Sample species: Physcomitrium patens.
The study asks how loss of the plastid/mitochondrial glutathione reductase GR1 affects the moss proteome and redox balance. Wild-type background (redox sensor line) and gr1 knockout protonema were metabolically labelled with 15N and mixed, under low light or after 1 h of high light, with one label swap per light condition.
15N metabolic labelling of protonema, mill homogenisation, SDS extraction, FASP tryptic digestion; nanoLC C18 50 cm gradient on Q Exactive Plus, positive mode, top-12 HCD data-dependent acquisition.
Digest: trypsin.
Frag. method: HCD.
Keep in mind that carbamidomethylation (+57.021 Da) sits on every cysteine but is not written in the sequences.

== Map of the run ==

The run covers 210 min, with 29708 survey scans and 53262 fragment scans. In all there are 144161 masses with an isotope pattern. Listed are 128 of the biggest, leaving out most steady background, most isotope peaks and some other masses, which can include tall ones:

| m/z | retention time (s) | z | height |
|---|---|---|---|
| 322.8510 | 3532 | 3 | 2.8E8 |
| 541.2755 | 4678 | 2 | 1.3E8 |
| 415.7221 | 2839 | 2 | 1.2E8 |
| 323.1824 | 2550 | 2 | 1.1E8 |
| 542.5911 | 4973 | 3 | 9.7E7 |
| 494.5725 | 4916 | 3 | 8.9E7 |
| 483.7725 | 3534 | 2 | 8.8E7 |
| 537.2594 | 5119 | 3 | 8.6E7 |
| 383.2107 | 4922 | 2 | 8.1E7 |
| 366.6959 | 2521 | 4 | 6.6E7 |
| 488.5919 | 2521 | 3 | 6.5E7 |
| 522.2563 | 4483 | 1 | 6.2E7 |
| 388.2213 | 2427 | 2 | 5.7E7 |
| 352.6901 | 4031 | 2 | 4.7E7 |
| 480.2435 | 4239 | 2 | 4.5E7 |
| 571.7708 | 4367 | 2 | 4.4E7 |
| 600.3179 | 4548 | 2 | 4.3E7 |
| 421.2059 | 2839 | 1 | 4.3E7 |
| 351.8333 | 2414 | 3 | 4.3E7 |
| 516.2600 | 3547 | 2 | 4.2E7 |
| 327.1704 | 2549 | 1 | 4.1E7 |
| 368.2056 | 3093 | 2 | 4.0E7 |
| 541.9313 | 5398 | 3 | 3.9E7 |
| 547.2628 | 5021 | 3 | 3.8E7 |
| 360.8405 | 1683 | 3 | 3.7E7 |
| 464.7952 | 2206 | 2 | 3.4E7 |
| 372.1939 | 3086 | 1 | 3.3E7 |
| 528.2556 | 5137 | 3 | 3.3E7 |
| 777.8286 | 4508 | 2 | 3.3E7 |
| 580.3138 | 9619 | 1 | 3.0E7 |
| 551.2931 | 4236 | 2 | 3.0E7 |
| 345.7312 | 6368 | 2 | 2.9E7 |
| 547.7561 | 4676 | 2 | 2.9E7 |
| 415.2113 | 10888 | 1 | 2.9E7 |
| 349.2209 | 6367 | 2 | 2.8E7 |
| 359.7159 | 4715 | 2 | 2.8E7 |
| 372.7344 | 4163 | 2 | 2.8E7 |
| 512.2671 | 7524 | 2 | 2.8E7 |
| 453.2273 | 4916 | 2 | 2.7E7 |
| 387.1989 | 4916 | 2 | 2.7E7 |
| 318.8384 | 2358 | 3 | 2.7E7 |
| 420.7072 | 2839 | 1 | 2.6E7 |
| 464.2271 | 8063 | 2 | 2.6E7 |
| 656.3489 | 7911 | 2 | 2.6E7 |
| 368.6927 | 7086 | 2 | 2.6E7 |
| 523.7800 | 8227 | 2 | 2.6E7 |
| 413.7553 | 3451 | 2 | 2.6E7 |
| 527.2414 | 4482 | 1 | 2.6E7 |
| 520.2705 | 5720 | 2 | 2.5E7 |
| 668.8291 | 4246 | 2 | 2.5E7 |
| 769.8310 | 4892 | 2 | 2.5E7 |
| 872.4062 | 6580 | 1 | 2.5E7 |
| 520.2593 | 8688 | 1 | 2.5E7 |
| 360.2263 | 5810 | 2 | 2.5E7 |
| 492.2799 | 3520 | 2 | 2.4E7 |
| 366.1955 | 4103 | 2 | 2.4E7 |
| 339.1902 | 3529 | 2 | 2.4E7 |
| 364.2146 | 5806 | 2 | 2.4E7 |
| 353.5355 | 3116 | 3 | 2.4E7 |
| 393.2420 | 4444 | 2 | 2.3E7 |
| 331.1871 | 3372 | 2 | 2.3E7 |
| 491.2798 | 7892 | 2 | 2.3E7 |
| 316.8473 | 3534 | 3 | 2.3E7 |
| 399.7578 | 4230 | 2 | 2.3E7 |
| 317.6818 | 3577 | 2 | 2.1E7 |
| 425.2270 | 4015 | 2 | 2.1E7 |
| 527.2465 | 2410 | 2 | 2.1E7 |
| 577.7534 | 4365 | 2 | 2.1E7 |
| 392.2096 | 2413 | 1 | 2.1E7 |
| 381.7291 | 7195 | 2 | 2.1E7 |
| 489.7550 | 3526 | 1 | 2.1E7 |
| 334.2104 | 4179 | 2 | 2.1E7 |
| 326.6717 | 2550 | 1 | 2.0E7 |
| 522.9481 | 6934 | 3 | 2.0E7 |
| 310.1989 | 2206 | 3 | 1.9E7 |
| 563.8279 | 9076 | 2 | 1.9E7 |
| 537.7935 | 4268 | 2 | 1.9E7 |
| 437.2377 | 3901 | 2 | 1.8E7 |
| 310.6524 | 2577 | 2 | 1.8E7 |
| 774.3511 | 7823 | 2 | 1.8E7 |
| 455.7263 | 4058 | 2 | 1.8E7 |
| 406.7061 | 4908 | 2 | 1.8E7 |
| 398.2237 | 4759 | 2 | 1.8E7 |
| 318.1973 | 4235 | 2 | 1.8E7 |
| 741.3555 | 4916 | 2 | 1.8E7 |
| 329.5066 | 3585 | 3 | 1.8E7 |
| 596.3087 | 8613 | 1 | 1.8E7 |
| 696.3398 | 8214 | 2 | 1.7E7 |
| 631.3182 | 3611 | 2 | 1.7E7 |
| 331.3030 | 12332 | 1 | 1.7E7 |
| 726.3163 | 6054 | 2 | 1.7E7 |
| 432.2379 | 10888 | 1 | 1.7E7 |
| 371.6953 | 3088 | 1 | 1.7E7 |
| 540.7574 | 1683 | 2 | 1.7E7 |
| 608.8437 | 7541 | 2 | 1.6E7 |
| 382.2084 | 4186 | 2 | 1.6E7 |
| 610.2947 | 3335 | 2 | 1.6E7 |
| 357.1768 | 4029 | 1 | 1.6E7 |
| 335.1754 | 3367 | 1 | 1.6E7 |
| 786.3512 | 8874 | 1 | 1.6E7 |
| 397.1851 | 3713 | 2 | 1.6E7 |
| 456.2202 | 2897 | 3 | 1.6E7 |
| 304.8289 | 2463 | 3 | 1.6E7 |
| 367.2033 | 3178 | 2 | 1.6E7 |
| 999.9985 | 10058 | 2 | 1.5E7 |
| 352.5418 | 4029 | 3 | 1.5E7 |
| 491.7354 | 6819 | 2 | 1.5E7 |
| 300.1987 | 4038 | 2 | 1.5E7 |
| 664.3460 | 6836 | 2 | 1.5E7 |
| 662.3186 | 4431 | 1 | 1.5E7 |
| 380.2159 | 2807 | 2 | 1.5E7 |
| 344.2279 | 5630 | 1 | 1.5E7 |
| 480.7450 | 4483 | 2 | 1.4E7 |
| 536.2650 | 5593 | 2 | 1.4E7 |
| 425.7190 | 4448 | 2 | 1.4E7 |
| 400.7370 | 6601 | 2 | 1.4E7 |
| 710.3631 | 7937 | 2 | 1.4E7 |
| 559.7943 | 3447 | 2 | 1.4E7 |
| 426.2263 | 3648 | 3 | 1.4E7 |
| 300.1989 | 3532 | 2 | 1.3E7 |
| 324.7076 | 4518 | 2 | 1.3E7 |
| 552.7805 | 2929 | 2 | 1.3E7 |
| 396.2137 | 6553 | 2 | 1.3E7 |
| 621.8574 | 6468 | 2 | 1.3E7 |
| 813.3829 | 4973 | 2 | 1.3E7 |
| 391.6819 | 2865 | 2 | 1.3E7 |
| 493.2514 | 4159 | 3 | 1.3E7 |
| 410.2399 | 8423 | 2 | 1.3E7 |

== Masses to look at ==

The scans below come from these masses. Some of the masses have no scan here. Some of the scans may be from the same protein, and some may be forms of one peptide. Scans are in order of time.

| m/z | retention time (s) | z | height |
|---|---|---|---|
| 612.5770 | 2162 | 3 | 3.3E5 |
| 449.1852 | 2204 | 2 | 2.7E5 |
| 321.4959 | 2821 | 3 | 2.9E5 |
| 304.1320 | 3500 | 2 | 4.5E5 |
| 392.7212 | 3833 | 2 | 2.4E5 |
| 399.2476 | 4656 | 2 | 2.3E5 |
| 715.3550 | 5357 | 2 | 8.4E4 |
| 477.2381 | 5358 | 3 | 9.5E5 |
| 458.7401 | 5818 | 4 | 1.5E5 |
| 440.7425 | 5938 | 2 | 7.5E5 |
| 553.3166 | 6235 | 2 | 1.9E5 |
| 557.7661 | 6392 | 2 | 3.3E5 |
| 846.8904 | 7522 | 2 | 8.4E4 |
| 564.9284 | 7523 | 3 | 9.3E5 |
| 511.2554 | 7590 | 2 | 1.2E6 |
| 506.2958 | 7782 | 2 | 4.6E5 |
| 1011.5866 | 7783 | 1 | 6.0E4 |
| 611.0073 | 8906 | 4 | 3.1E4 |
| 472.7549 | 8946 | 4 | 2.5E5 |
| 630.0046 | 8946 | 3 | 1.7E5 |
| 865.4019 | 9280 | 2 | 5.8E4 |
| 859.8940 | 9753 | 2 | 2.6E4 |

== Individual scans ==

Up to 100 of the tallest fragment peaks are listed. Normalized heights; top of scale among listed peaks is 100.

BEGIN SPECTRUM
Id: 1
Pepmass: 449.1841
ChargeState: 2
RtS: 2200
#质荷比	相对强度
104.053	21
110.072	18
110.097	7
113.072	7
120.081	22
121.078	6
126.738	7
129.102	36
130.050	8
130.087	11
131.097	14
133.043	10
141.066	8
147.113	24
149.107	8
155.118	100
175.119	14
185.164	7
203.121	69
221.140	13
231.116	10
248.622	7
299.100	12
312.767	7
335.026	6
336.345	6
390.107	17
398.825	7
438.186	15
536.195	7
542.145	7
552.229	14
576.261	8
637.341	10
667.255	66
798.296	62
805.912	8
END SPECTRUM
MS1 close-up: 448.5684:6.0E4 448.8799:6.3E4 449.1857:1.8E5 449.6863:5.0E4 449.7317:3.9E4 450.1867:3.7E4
Fragment ions:
147.113 y1 +K
438.186 y3 +CM
552.229 y4 +N
667.255 y5 +D
798.296 y6 +M
231.116 b2 +VM
129.102 y1-H2O
130.087 y1-NH3
203.121 a2
390.107 int DNC
104.053 imm(M)
133.043 imm(C(cam))
Proposed sequence: VMDNCMK - very strong, 99%
Protein: NAD-dependent epimerase/dehydratase domain-containing protein (LOC112276157, A9TIB8)

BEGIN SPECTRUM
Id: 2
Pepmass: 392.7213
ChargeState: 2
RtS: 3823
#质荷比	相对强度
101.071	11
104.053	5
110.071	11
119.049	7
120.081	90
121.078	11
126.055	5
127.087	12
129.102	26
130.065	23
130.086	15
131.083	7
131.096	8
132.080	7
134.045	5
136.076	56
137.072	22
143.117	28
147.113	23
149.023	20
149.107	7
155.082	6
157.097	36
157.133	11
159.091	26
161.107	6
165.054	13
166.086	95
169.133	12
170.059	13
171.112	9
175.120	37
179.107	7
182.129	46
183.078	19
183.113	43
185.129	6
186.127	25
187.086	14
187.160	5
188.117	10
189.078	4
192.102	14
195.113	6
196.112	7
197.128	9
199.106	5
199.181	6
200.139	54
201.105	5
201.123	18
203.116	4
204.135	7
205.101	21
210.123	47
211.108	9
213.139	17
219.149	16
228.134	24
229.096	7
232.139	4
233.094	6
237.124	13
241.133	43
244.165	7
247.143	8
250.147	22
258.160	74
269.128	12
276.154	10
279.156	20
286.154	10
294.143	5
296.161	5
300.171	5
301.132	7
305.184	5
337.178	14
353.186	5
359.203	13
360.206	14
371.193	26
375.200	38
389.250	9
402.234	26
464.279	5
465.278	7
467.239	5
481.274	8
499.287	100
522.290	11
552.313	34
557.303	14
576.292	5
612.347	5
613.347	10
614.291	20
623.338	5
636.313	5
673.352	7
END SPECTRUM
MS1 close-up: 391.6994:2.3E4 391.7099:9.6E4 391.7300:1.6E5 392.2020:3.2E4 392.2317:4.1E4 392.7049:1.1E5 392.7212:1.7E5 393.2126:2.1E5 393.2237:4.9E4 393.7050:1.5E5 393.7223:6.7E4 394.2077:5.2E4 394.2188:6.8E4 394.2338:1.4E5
Fragment ions:
147.113 y1 +K
204.135 y2 +G
305.184 y3 +T
402.234 y4 +P
499.287 y5 +P
250.147 y5++
286.154 b2 +WV
129.102 y1-H2O
130.086 y1-NH3
481.274 y5-H2O
258.160 a2
159.091 imm(W)
Proposed sequence: WVPPTGK - very strong, 98%
Protein: Branched-chain-amino-acid aminotransferase (LOC112280560, A9RS79)

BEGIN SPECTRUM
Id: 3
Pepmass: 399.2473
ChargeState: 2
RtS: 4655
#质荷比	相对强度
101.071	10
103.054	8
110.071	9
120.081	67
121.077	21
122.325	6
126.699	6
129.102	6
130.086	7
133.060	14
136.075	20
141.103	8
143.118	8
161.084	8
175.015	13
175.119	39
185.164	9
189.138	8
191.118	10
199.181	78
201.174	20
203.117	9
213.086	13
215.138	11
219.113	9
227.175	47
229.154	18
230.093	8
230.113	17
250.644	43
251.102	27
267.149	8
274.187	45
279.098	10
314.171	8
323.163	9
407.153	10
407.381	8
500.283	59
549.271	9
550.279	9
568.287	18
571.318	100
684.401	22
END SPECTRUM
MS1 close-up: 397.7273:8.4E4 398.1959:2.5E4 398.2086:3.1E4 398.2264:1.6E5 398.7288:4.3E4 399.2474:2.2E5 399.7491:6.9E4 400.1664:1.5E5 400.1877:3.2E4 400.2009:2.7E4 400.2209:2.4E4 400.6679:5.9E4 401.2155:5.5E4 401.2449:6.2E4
Fragment ions:
175.119 y1 +R
274.187 y2 +V
500.283 y4 +PE
250.644 y4++
571.318 y5 +A
684.401 y6 +L
227.175 b2 +LL
199.181 a2
Proposed sequence: LLAPEVR - very strong, 98%
Protein: Uncharacterized protein (LOC112293755, A0A7I4BBS5)

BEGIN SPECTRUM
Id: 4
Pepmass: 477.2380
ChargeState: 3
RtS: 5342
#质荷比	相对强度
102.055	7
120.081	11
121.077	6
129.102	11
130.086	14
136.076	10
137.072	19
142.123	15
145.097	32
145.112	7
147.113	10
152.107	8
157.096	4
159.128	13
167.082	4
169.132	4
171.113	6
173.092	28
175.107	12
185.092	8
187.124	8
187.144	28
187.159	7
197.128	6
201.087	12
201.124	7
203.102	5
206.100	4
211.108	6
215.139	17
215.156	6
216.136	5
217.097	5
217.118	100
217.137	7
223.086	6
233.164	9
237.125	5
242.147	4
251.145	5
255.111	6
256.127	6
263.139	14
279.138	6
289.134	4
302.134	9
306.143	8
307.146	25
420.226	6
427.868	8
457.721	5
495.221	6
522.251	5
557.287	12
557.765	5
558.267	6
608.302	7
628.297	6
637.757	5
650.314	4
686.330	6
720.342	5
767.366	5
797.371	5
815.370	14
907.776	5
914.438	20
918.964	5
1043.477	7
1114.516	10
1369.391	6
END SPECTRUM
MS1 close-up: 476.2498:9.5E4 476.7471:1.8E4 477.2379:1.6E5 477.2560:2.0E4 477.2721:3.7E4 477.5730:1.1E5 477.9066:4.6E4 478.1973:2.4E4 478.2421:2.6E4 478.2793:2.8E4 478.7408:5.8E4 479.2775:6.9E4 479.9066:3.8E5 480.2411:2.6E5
Fragment ions:
147.113 y1 +K
307.146 y2 +C
420.226 y3 +I
557.287 y4 +H
686.330 y5 +E
815.370 y6 +E
914.438 y7 +V
457.721 y7++
1043.477 y8 +E
522.251 y8++
1114.516 y9 +A
557.765 y9++
215.139 b2 +IT
129.102 y1-H2O
130.086 y1-NH3
289.134 y2-H2O
797.371 y6-H2O
197.128 b2-H2O
187.144 a2
302.134 int TAE
495.221 int VEEH
102.055 imm(E)
558.267 y9++ iso1
Proposed sequence: ITTAEVEEHICK - very strong, 99%
Protein: Small ribosomal subunit protein uS15 N-terminal domain-containing protein (LOC112284262, A9RKW1)

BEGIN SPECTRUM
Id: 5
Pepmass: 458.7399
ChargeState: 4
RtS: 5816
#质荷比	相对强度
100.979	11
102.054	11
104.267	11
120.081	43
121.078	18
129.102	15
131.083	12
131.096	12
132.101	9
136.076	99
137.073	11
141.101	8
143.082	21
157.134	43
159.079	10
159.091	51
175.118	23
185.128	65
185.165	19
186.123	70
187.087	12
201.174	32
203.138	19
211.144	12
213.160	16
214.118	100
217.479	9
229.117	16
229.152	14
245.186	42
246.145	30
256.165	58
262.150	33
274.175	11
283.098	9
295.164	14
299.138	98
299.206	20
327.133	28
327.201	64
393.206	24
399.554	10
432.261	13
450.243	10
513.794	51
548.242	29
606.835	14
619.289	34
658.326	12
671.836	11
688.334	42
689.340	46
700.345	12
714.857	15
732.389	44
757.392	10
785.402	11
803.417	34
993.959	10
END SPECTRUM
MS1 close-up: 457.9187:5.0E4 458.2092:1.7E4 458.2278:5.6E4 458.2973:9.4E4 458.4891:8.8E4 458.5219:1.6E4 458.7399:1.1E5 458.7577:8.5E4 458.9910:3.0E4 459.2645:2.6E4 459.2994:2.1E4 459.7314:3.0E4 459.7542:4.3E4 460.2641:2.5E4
Fragment ions:
175.118 y1 +R
262.150 y2 +S
432.261 y4 +GI
757.392 y9
513.794 y11++ +IR
606.835 y12++ +W
548.242 b4
619.289 b5 +A
671.836 b12++
700.345 b13++ +G
785.402 b15++ +GI
102.054 imm(E)
120.081 imm(F)
159.091 imm(W)
Proposed sequence: FREDAWIRPGGGGGISR as its M+1 isotope - very strong, 99%
Protein: coproporphyrinogen oxidase (LOC112275085, A9RJD1)

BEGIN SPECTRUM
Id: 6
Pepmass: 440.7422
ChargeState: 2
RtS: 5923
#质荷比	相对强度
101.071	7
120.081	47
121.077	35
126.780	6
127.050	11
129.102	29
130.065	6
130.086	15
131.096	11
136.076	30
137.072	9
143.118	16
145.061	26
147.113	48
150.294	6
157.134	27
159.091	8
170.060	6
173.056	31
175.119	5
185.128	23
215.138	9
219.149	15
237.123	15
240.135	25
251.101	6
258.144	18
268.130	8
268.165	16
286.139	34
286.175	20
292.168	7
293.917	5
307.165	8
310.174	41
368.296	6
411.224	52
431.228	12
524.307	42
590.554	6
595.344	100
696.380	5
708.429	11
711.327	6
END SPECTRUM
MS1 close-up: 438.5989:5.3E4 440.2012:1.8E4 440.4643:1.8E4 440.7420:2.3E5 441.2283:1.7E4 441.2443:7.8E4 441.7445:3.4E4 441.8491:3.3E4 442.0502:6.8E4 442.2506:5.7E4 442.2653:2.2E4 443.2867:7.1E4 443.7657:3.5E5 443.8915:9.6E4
Fragment ions:
147.113 y1 +K
310.174 y2 +Y
411.224 y3 +T
524.307 y4 +I
595.344 y5 +A
708.429 y6 +L
173.056 b2 +DG
286.139 b3 +L
129.102 y1-H2O
130.086 y1-NH3
292.168 y2-H2O
268.130 b3-H2O
145.061 a2
258.144 a3
157.134 int LA-CO
185.128 int LA
215.138 int IT
268.165 int AIT-H2O
286.175 int AIT
136.076 imm(Y)
Proposed sequence: DGLAITYK - very strong, 99%
Protein: NAD-dependent epimerase/dehydratase domain-containing protein (LOC112276157, A9TIB8)

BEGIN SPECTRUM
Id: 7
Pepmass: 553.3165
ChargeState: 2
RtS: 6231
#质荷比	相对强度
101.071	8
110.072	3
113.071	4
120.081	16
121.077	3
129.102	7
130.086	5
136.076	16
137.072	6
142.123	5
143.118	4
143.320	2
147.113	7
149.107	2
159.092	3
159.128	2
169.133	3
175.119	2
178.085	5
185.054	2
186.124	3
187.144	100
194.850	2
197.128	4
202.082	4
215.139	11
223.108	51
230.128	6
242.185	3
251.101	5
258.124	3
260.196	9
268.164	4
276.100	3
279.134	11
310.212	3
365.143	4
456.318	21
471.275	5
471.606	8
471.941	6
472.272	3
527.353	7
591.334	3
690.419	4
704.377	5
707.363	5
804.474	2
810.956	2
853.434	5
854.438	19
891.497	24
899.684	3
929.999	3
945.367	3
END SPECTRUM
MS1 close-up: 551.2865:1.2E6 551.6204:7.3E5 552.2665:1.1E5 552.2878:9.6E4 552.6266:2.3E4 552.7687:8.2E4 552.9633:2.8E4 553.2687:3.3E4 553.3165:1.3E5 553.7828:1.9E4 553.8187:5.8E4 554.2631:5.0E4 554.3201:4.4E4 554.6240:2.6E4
Fragment ions:
147.113 y1 +K
260.196 y2 +L
456.318 y4 +PV
527.353 y5 +A
690.419 y6 +Y
891.497 y8 +SN
215.139 b2 +TI
129.102 y1-H2O
130.086 y1-NH3
242.185 y2-H2O
197.128 b2-H2O
187.144 a2
202.082 int SN
268.164 int APV
310.212 int PVL
365.143 int SNY
136.076 imm(Y)
Proposed sequence: TISNYAPVLK - very strong, 99%
Protein: Branched-chain-amino-acid aminotransferase (LOC112280560, A9RS79)

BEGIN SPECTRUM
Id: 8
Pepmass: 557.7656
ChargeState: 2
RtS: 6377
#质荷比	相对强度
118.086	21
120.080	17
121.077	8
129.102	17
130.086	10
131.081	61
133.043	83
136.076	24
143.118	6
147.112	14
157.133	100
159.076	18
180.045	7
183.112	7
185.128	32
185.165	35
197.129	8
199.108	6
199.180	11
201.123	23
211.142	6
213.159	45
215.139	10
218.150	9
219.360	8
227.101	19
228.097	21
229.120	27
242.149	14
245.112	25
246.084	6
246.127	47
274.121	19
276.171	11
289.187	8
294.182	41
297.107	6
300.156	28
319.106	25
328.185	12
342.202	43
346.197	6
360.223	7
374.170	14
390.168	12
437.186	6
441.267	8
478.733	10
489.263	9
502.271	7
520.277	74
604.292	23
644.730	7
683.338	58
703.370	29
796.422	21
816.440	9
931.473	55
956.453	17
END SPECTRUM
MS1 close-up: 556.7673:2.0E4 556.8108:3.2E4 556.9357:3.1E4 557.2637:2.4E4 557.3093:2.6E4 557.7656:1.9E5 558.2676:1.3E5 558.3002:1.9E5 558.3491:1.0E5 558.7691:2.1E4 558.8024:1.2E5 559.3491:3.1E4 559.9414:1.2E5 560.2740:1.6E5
Fragment ions:
147.112 y1 +K
294.182 y2 +F
520.277 y4 +PE
683.338 y5 +Y
796.422 y6 +I
956.453 y7 +C
478.733 y7++
159.076 b2 +SA
319.106 b3 +C
129.102 y1-H2O
130.086 y1-NH3
276.171 y2-H2O
502.271 y4-H2O
131.081 a2
374.170 int PEF
390.168 int YPE
437.186 int CIY
120.080 imm(F)
133.043 imm(C(cam))
136.076 imm(Y)
Proposed sequence: SACIYPEFK - very strong, 99%
Protein: NAD-dependent epimerase/dehydratase domain-containing protein (LOC112276157, A9TIB8)

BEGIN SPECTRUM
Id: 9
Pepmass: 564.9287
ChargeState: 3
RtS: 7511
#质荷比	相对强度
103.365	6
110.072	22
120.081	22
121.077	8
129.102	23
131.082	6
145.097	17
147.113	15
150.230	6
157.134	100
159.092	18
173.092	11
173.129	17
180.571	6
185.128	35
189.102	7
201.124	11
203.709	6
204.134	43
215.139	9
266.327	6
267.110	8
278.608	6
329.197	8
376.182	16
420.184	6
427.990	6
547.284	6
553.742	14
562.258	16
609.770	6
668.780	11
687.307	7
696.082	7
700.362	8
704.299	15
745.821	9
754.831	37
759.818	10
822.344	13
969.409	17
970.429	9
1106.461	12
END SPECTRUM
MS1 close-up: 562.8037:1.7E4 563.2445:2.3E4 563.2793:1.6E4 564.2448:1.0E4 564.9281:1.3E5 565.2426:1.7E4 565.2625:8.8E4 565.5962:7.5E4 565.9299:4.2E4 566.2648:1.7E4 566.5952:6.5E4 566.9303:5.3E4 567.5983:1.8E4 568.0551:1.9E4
Fragment ions:
147.113 y1 +K
204.134 y2 +G
376.182 y4 +GD
562.258 y5 +W
822.344 y7 +EM
969.409 y8 +F
1106.461 y9 +H
553.742 y9++
668.780 y11++ +TE
704.299 y12++ +A
754.831 y13++ +T
185.128 b2 +AL
129.102 y1-H2O
745.821 y13-H2O++
157.134 a2
145.097 int TA-CO
173.092 int TA
215.139 int LT
267.110 int EH
110.072 imm(H)
120.081 imm(F)
159.092 imm(W)
Proposed sequence: ALTATEHFEMWGDGK - very strong, 99%
Protein: NAD-dependent epimerase/dehydratase domain-containing protein (LOC112276157, A9TIB8)

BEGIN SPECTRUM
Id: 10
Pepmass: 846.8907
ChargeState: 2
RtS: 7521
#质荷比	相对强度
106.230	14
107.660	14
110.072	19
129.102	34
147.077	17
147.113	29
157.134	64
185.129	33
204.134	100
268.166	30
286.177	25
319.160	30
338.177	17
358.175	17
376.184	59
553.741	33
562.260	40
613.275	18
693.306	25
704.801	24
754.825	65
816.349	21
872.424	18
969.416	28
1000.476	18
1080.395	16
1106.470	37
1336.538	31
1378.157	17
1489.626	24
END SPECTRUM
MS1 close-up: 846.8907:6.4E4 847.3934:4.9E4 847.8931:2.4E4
Same neutral mass as scan 9, in a different charge state and at about the same time. Shared peaks include that scan's y1, y2, y4, y5, y8, y9, y9++ and y13++.
Fragment ions:
147.113 y1 +K
204.134 y2 +G
319.160 y3 +D
376.184 y4 +G
562.260 y5 +W
693.306 y6 +M
969.416 y8 +FE
1106.470 y9 +H
553.741 y9++
754.825 y13++
185.129 b2 +AL
286.177 b3 +T
1000.476 b9
1489.626 b13
129.102 y1-H2O
358.175 y4-H2O
268.166 b3-H2O
157.134 a2
110.072 imm(H)
Proposed sequence: ALTATEHFEMWGDGK - very strong, 99%
Protein: NAD-dependent epimerase/dehydratase domain-containing protein (LOC112276157, A9TIB8)

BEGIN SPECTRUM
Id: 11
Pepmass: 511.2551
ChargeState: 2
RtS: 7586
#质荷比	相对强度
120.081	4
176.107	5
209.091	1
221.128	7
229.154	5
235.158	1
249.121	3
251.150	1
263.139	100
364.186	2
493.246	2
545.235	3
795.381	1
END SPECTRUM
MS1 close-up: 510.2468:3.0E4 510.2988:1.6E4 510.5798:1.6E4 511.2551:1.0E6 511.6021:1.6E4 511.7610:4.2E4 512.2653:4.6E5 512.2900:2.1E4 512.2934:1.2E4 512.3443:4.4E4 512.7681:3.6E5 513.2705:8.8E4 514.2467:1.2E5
Fragment ions:
263.139 b2 +VY
545.235 b5-NH3
Proposed sequence: VYGQNVDAR - weak, 60% / another sequence or form - weak, 40%
Protein: C3H1-type domain-containing protein (LOC112282379, A0A2K1KID3), if the peptide is right

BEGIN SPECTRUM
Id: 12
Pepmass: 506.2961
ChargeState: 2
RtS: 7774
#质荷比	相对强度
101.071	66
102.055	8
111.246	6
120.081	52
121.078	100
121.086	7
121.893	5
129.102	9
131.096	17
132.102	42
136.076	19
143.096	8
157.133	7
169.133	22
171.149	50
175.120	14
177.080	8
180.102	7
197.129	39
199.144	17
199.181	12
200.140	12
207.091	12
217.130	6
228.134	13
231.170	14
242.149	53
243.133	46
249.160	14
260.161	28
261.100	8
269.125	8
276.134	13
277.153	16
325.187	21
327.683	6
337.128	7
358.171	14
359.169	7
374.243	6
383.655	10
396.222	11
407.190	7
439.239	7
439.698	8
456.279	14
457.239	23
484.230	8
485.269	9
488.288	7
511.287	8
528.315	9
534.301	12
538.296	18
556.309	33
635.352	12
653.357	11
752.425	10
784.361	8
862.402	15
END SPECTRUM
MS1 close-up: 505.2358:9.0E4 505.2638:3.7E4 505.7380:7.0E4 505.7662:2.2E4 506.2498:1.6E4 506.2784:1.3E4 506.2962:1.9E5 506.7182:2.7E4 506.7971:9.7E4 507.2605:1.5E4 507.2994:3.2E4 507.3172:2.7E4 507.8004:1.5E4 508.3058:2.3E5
Fragment ions:
132.102 y1 +L
260.161 y2 +Q
456.279 y4 +PV
199.144 b2 +VV
485.269 b5 +GTQ
556.309 b6 +A
653.357 b7 +P
752.425 b8 +V
242.149 y2-H2O
243.133 y2-NH3
538.296 b6-H2O
635.352 b7-H2O
171.149 a2
528.315 a6
325.187 int PVQ
358.171 int GTQA
396.222 int QAPV
101.071 imm(Q)
Proposed sequence: VVGTQAPVQL - very strong, 99%
Protein: NAD-dependent epimerase/dehydratase domain-containing protein (LOC112276157, A9TIB8)

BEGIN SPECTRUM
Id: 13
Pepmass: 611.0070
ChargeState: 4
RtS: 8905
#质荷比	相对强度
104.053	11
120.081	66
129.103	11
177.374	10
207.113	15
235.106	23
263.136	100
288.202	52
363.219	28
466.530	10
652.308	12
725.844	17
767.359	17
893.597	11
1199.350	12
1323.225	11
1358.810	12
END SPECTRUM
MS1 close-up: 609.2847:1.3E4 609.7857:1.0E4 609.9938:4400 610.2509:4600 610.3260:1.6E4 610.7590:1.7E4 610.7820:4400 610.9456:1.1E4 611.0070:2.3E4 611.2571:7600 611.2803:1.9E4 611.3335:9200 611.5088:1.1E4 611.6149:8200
Fragment ions:
288.202 y2 +LR
652.308 y10++
725.844 y11++ +F
104.053 imm(M)
120.081 imm(F)
Proposed sequence: NEHM[Oxidation]SEDMFCDEFHLVDLR as its M+1 isotope - very weak, 35% / NEHMSEDM[Oxidation]FCDEFHLVDLR as its M+1 isotope - very weak, 20% / another sequence or form - weak, 45%
Positional isomers that this scan does not fully resolve.
Protein: NAD-dependent epimerase/dehydratase domain-containing protein (LOC112276157, A9TIB8), if the peptide is right

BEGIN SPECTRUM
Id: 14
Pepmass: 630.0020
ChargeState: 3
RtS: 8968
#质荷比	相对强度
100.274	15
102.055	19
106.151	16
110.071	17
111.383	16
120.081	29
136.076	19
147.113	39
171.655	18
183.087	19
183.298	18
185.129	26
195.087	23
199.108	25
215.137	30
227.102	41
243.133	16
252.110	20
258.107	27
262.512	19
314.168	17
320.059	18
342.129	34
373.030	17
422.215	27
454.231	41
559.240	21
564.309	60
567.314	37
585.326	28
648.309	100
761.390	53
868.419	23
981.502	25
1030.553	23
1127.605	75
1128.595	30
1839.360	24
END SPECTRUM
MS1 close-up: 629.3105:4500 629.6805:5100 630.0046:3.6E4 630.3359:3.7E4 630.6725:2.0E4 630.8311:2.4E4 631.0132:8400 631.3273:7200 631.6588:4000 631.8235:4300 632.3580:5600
Fragment ions:
147.113 y1 +K
1030.553 y8
1127.605 y9 +P
564.309 y9++
195.087 b2 +GH
252.110 b3 +G
422.215 b5 +LG
648.309 b7 +PE
761.390 b8 +I
199.108 int PE-CO
215.137 int EI-CO
227.102 int PE
243.133 int EI
342.129 int PED
102.055 imm(E)
110.071 imm(H)
136.076 imm(Y)
Proposed sequence: GHGLGPEIPEDLYHLIK - strong, 90%
Protein: Small ribosomal subunit protein uS15 N-terminal domain-containing protein (LOC112284262, A9RKW1)

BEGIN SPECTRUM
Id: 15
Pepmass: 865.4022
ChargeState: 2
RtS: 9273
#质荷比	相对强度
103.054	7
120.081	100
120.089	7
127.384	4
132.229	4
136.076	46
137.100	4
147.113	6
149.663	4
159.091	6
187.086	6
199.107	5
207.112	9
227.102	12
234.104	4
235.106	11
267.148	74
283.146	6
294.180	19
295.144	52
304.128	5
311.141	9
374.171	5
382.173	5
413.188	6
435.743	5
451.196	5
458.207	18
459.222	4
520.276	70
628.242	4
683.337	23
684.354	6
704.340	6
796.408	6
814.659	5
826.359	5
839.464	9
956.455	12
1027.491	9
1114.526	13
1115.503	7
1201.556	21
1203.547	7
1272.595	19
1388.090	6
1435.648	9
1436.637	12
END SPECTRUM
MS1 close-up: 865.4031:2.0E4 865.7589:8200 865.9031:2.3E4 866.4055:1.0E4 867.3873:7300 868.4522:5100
Compared with scan 8, the neutral mass is about 615.27 Da heavier. Shared peaks include that scan's y1, y2, y4, y5 and y7.
Fragment ions:
147.113 y1 +K
294.180 y2 +F
520.276 y4 +PE
683.337 y5 +Y
956.455 y7 +CI
1027.491 y8 +A
1114.526 y9 +S
1201.556 y10 +S
1272.595 y11 +A
1435.648 y12 +Y
295.144 b2 +FF
458.207 b3 +Y
267.148 a2
199.107 int PE-CO
207.112 int YA-CO
227.102 int PE
235.106 int YA
283.146 int FY-CO
311.141 int FY
374.171 int PEF
382.173 int FYA
120.081 imm(F)
136.076 imm(Y)
Proposed sequence: FFYASSACIYPEFK - very strong, 99%
Protein: NAD-dependent epimerase/dehydratase domain-containing protein (LOC112276157, A9TIB8)

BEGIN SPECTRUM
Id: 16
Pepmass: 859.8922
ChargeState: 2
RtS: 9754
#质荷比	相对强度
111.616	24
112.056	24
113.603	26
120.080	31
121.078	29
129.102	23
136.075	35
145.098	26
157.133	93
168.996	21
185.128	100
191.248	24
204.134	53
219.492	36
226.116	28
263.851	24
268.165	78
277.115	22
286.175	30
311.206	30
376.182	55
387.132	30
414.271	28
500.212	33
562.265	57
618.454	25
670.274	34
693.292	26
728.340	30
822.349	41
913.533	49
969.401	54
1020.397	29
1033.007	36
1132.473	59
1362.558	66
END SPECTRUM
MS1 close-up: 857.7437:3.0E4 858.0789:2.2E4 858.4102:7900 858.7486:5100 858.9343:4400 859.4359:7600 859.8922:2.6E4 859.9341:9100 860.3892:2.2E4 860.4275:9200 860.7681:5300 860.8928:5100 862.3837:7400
Fragment ions:
204.134 y2 +GK
376.182 y4 +GD
562.265 y5 +W
693.292 y6 +M
822.349 y7 +E
969.401 y8 +F
1132.473 y9 +Y
1362.558 y11 +TE
185.128 b2 +AL
286.175 b3 +T
129.102 y1-H2O
268.165 b3-H2O
157.133 a2
120.080 imm(F)
136.075 imm(Y)
Proposed sequence: ALTATEYFEMWGDGK - very strong, 99%
Protein: a variant or close relative of NAD-dependent epimerase/dehydratase domain-containing protein (LOC112276157, A9TIB8)

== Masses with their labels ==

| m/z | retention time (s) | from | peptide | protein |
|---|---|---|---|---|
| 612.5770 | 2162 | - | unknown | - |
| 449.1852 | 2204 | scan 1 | VMDNCMK | NAD-dependent epimerase/dehydratase domain-containing protein (A9TIB8) |
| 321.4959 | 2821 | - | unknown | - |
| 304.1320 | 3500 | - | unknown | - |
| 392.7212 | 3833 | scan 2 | WVPPTGK | Branched-chain-amino-acid aminotransferase (A9RS79) |
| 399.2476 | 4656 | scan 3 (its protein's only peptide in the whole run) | LLAPEVR | Uncharacterized protein (A0A7I4BBS5) (rests on one peptide) |
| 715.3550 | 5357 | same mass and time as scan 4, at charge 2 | ITTAEVEEHICK | Small ribosomal subunit protein uS15 N-terminal domain-containing protein (A9RKW1) |
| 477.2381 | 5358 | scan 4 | ITTAEVEEHICK | Small ribosomal subunit protein uS15 N-terminal domain-containing protein (A9RKW1) |
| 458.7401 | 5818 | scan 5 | FREDAWIRPGGGGGISR as its M+1 isotope | coproporphyrinogen oxidase (A9RJD1) |
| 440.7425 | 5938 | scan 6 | DGLAITYK | NAD-dependent epimerase/dehydratase domain-containing protein (A9TIB8) |
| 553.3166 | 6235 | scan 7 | TISNYAPVLK | Branched-chain-amino-acid aminotransferase (A9RS79) |
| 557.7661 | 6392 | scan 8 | SACIYPEFK | NAD-dependent epimerase/dehydratase domain-containing protein (A9TIB8) |
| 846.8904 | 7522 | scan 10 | ALTATEHFEMWGDGK | NAD-dependent epimerase/dehydratase domain-containing protein (A9TIB8) |
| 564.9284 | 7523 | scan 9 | ALTATEHFEMWGDGK | NAD-dependent epimerase/dehydratase domain-containing protein (A9TIB8) |
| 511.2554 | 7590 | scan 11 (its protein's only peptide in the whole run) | VYGQNVDAR (uncertain) | C3H1-type domain-containing protein (A0A2K1KID3), if the peptide is right (rests on one peptide) |
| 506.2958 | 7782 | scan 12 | VVGTQAPVQL | NAD-dependent epimerase/dehydratase domain-containing protein (A9TIB8) |
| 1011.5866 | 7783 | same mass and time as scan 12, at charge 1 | VVGTQAPVQL | NAD-dependent epimerase/dehydratase domain-containing protein (A9TIB8) |
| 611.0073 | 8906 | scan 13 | NEHM[Oxidation]SEDMFCDEFHLVDLR as its M+1 isotope (only a guess) | NAD-dependent epimerase/dehydratase domain-containing protein (A9TIB8), if the peptide is right |
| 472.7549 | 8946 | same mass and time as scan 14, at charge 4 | GHGLGPEIPEDLYHLIK | Small ribosomal subunit protein uS15 N-terminal domain-containing protein (A9RKW1) |
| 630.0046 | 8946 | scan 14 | GHGLGPEIPEDLYHLIK | Small ribosomal subunit protein uS15 N-terminal domain-containing protein (A9RKW1) |
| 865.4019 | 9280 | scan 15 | FFYASSACIYPEFK | NAD-dependent epimerase/dehydratase domain-containing protein (A9TIB8) |
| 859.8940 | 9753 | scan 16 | ALTATEYFEMWGDGK | a variant or close relative of NAD-dependent epimerase/dehydratase domain-containing protein (A9TIB8) |

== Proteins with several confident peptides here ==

- Scans 1, 6, 8, 9, 10, 12, 15 and 16: 7 peptides of NAD-dependent epimerase/dehydratase domain-containing protein (LOC112276157, A9TIB8) or of its close relatives. Scan 13 may belong here too.
- Scans 2 and 7: 2 peptides of Branched-chain-amino-acid aminotransferase (LOC112280560, A9RS79). These scans cover residues 214-220 and 285-294 of its 438 residues.
- Scans 4 and 14: 2 peptides of Small ribosomal subunit protein uS15 N-terminal domain-containing protein (LOC112284262, A9RKW1). These scans cover residues 28-39 and 77-93 of its 151 residues.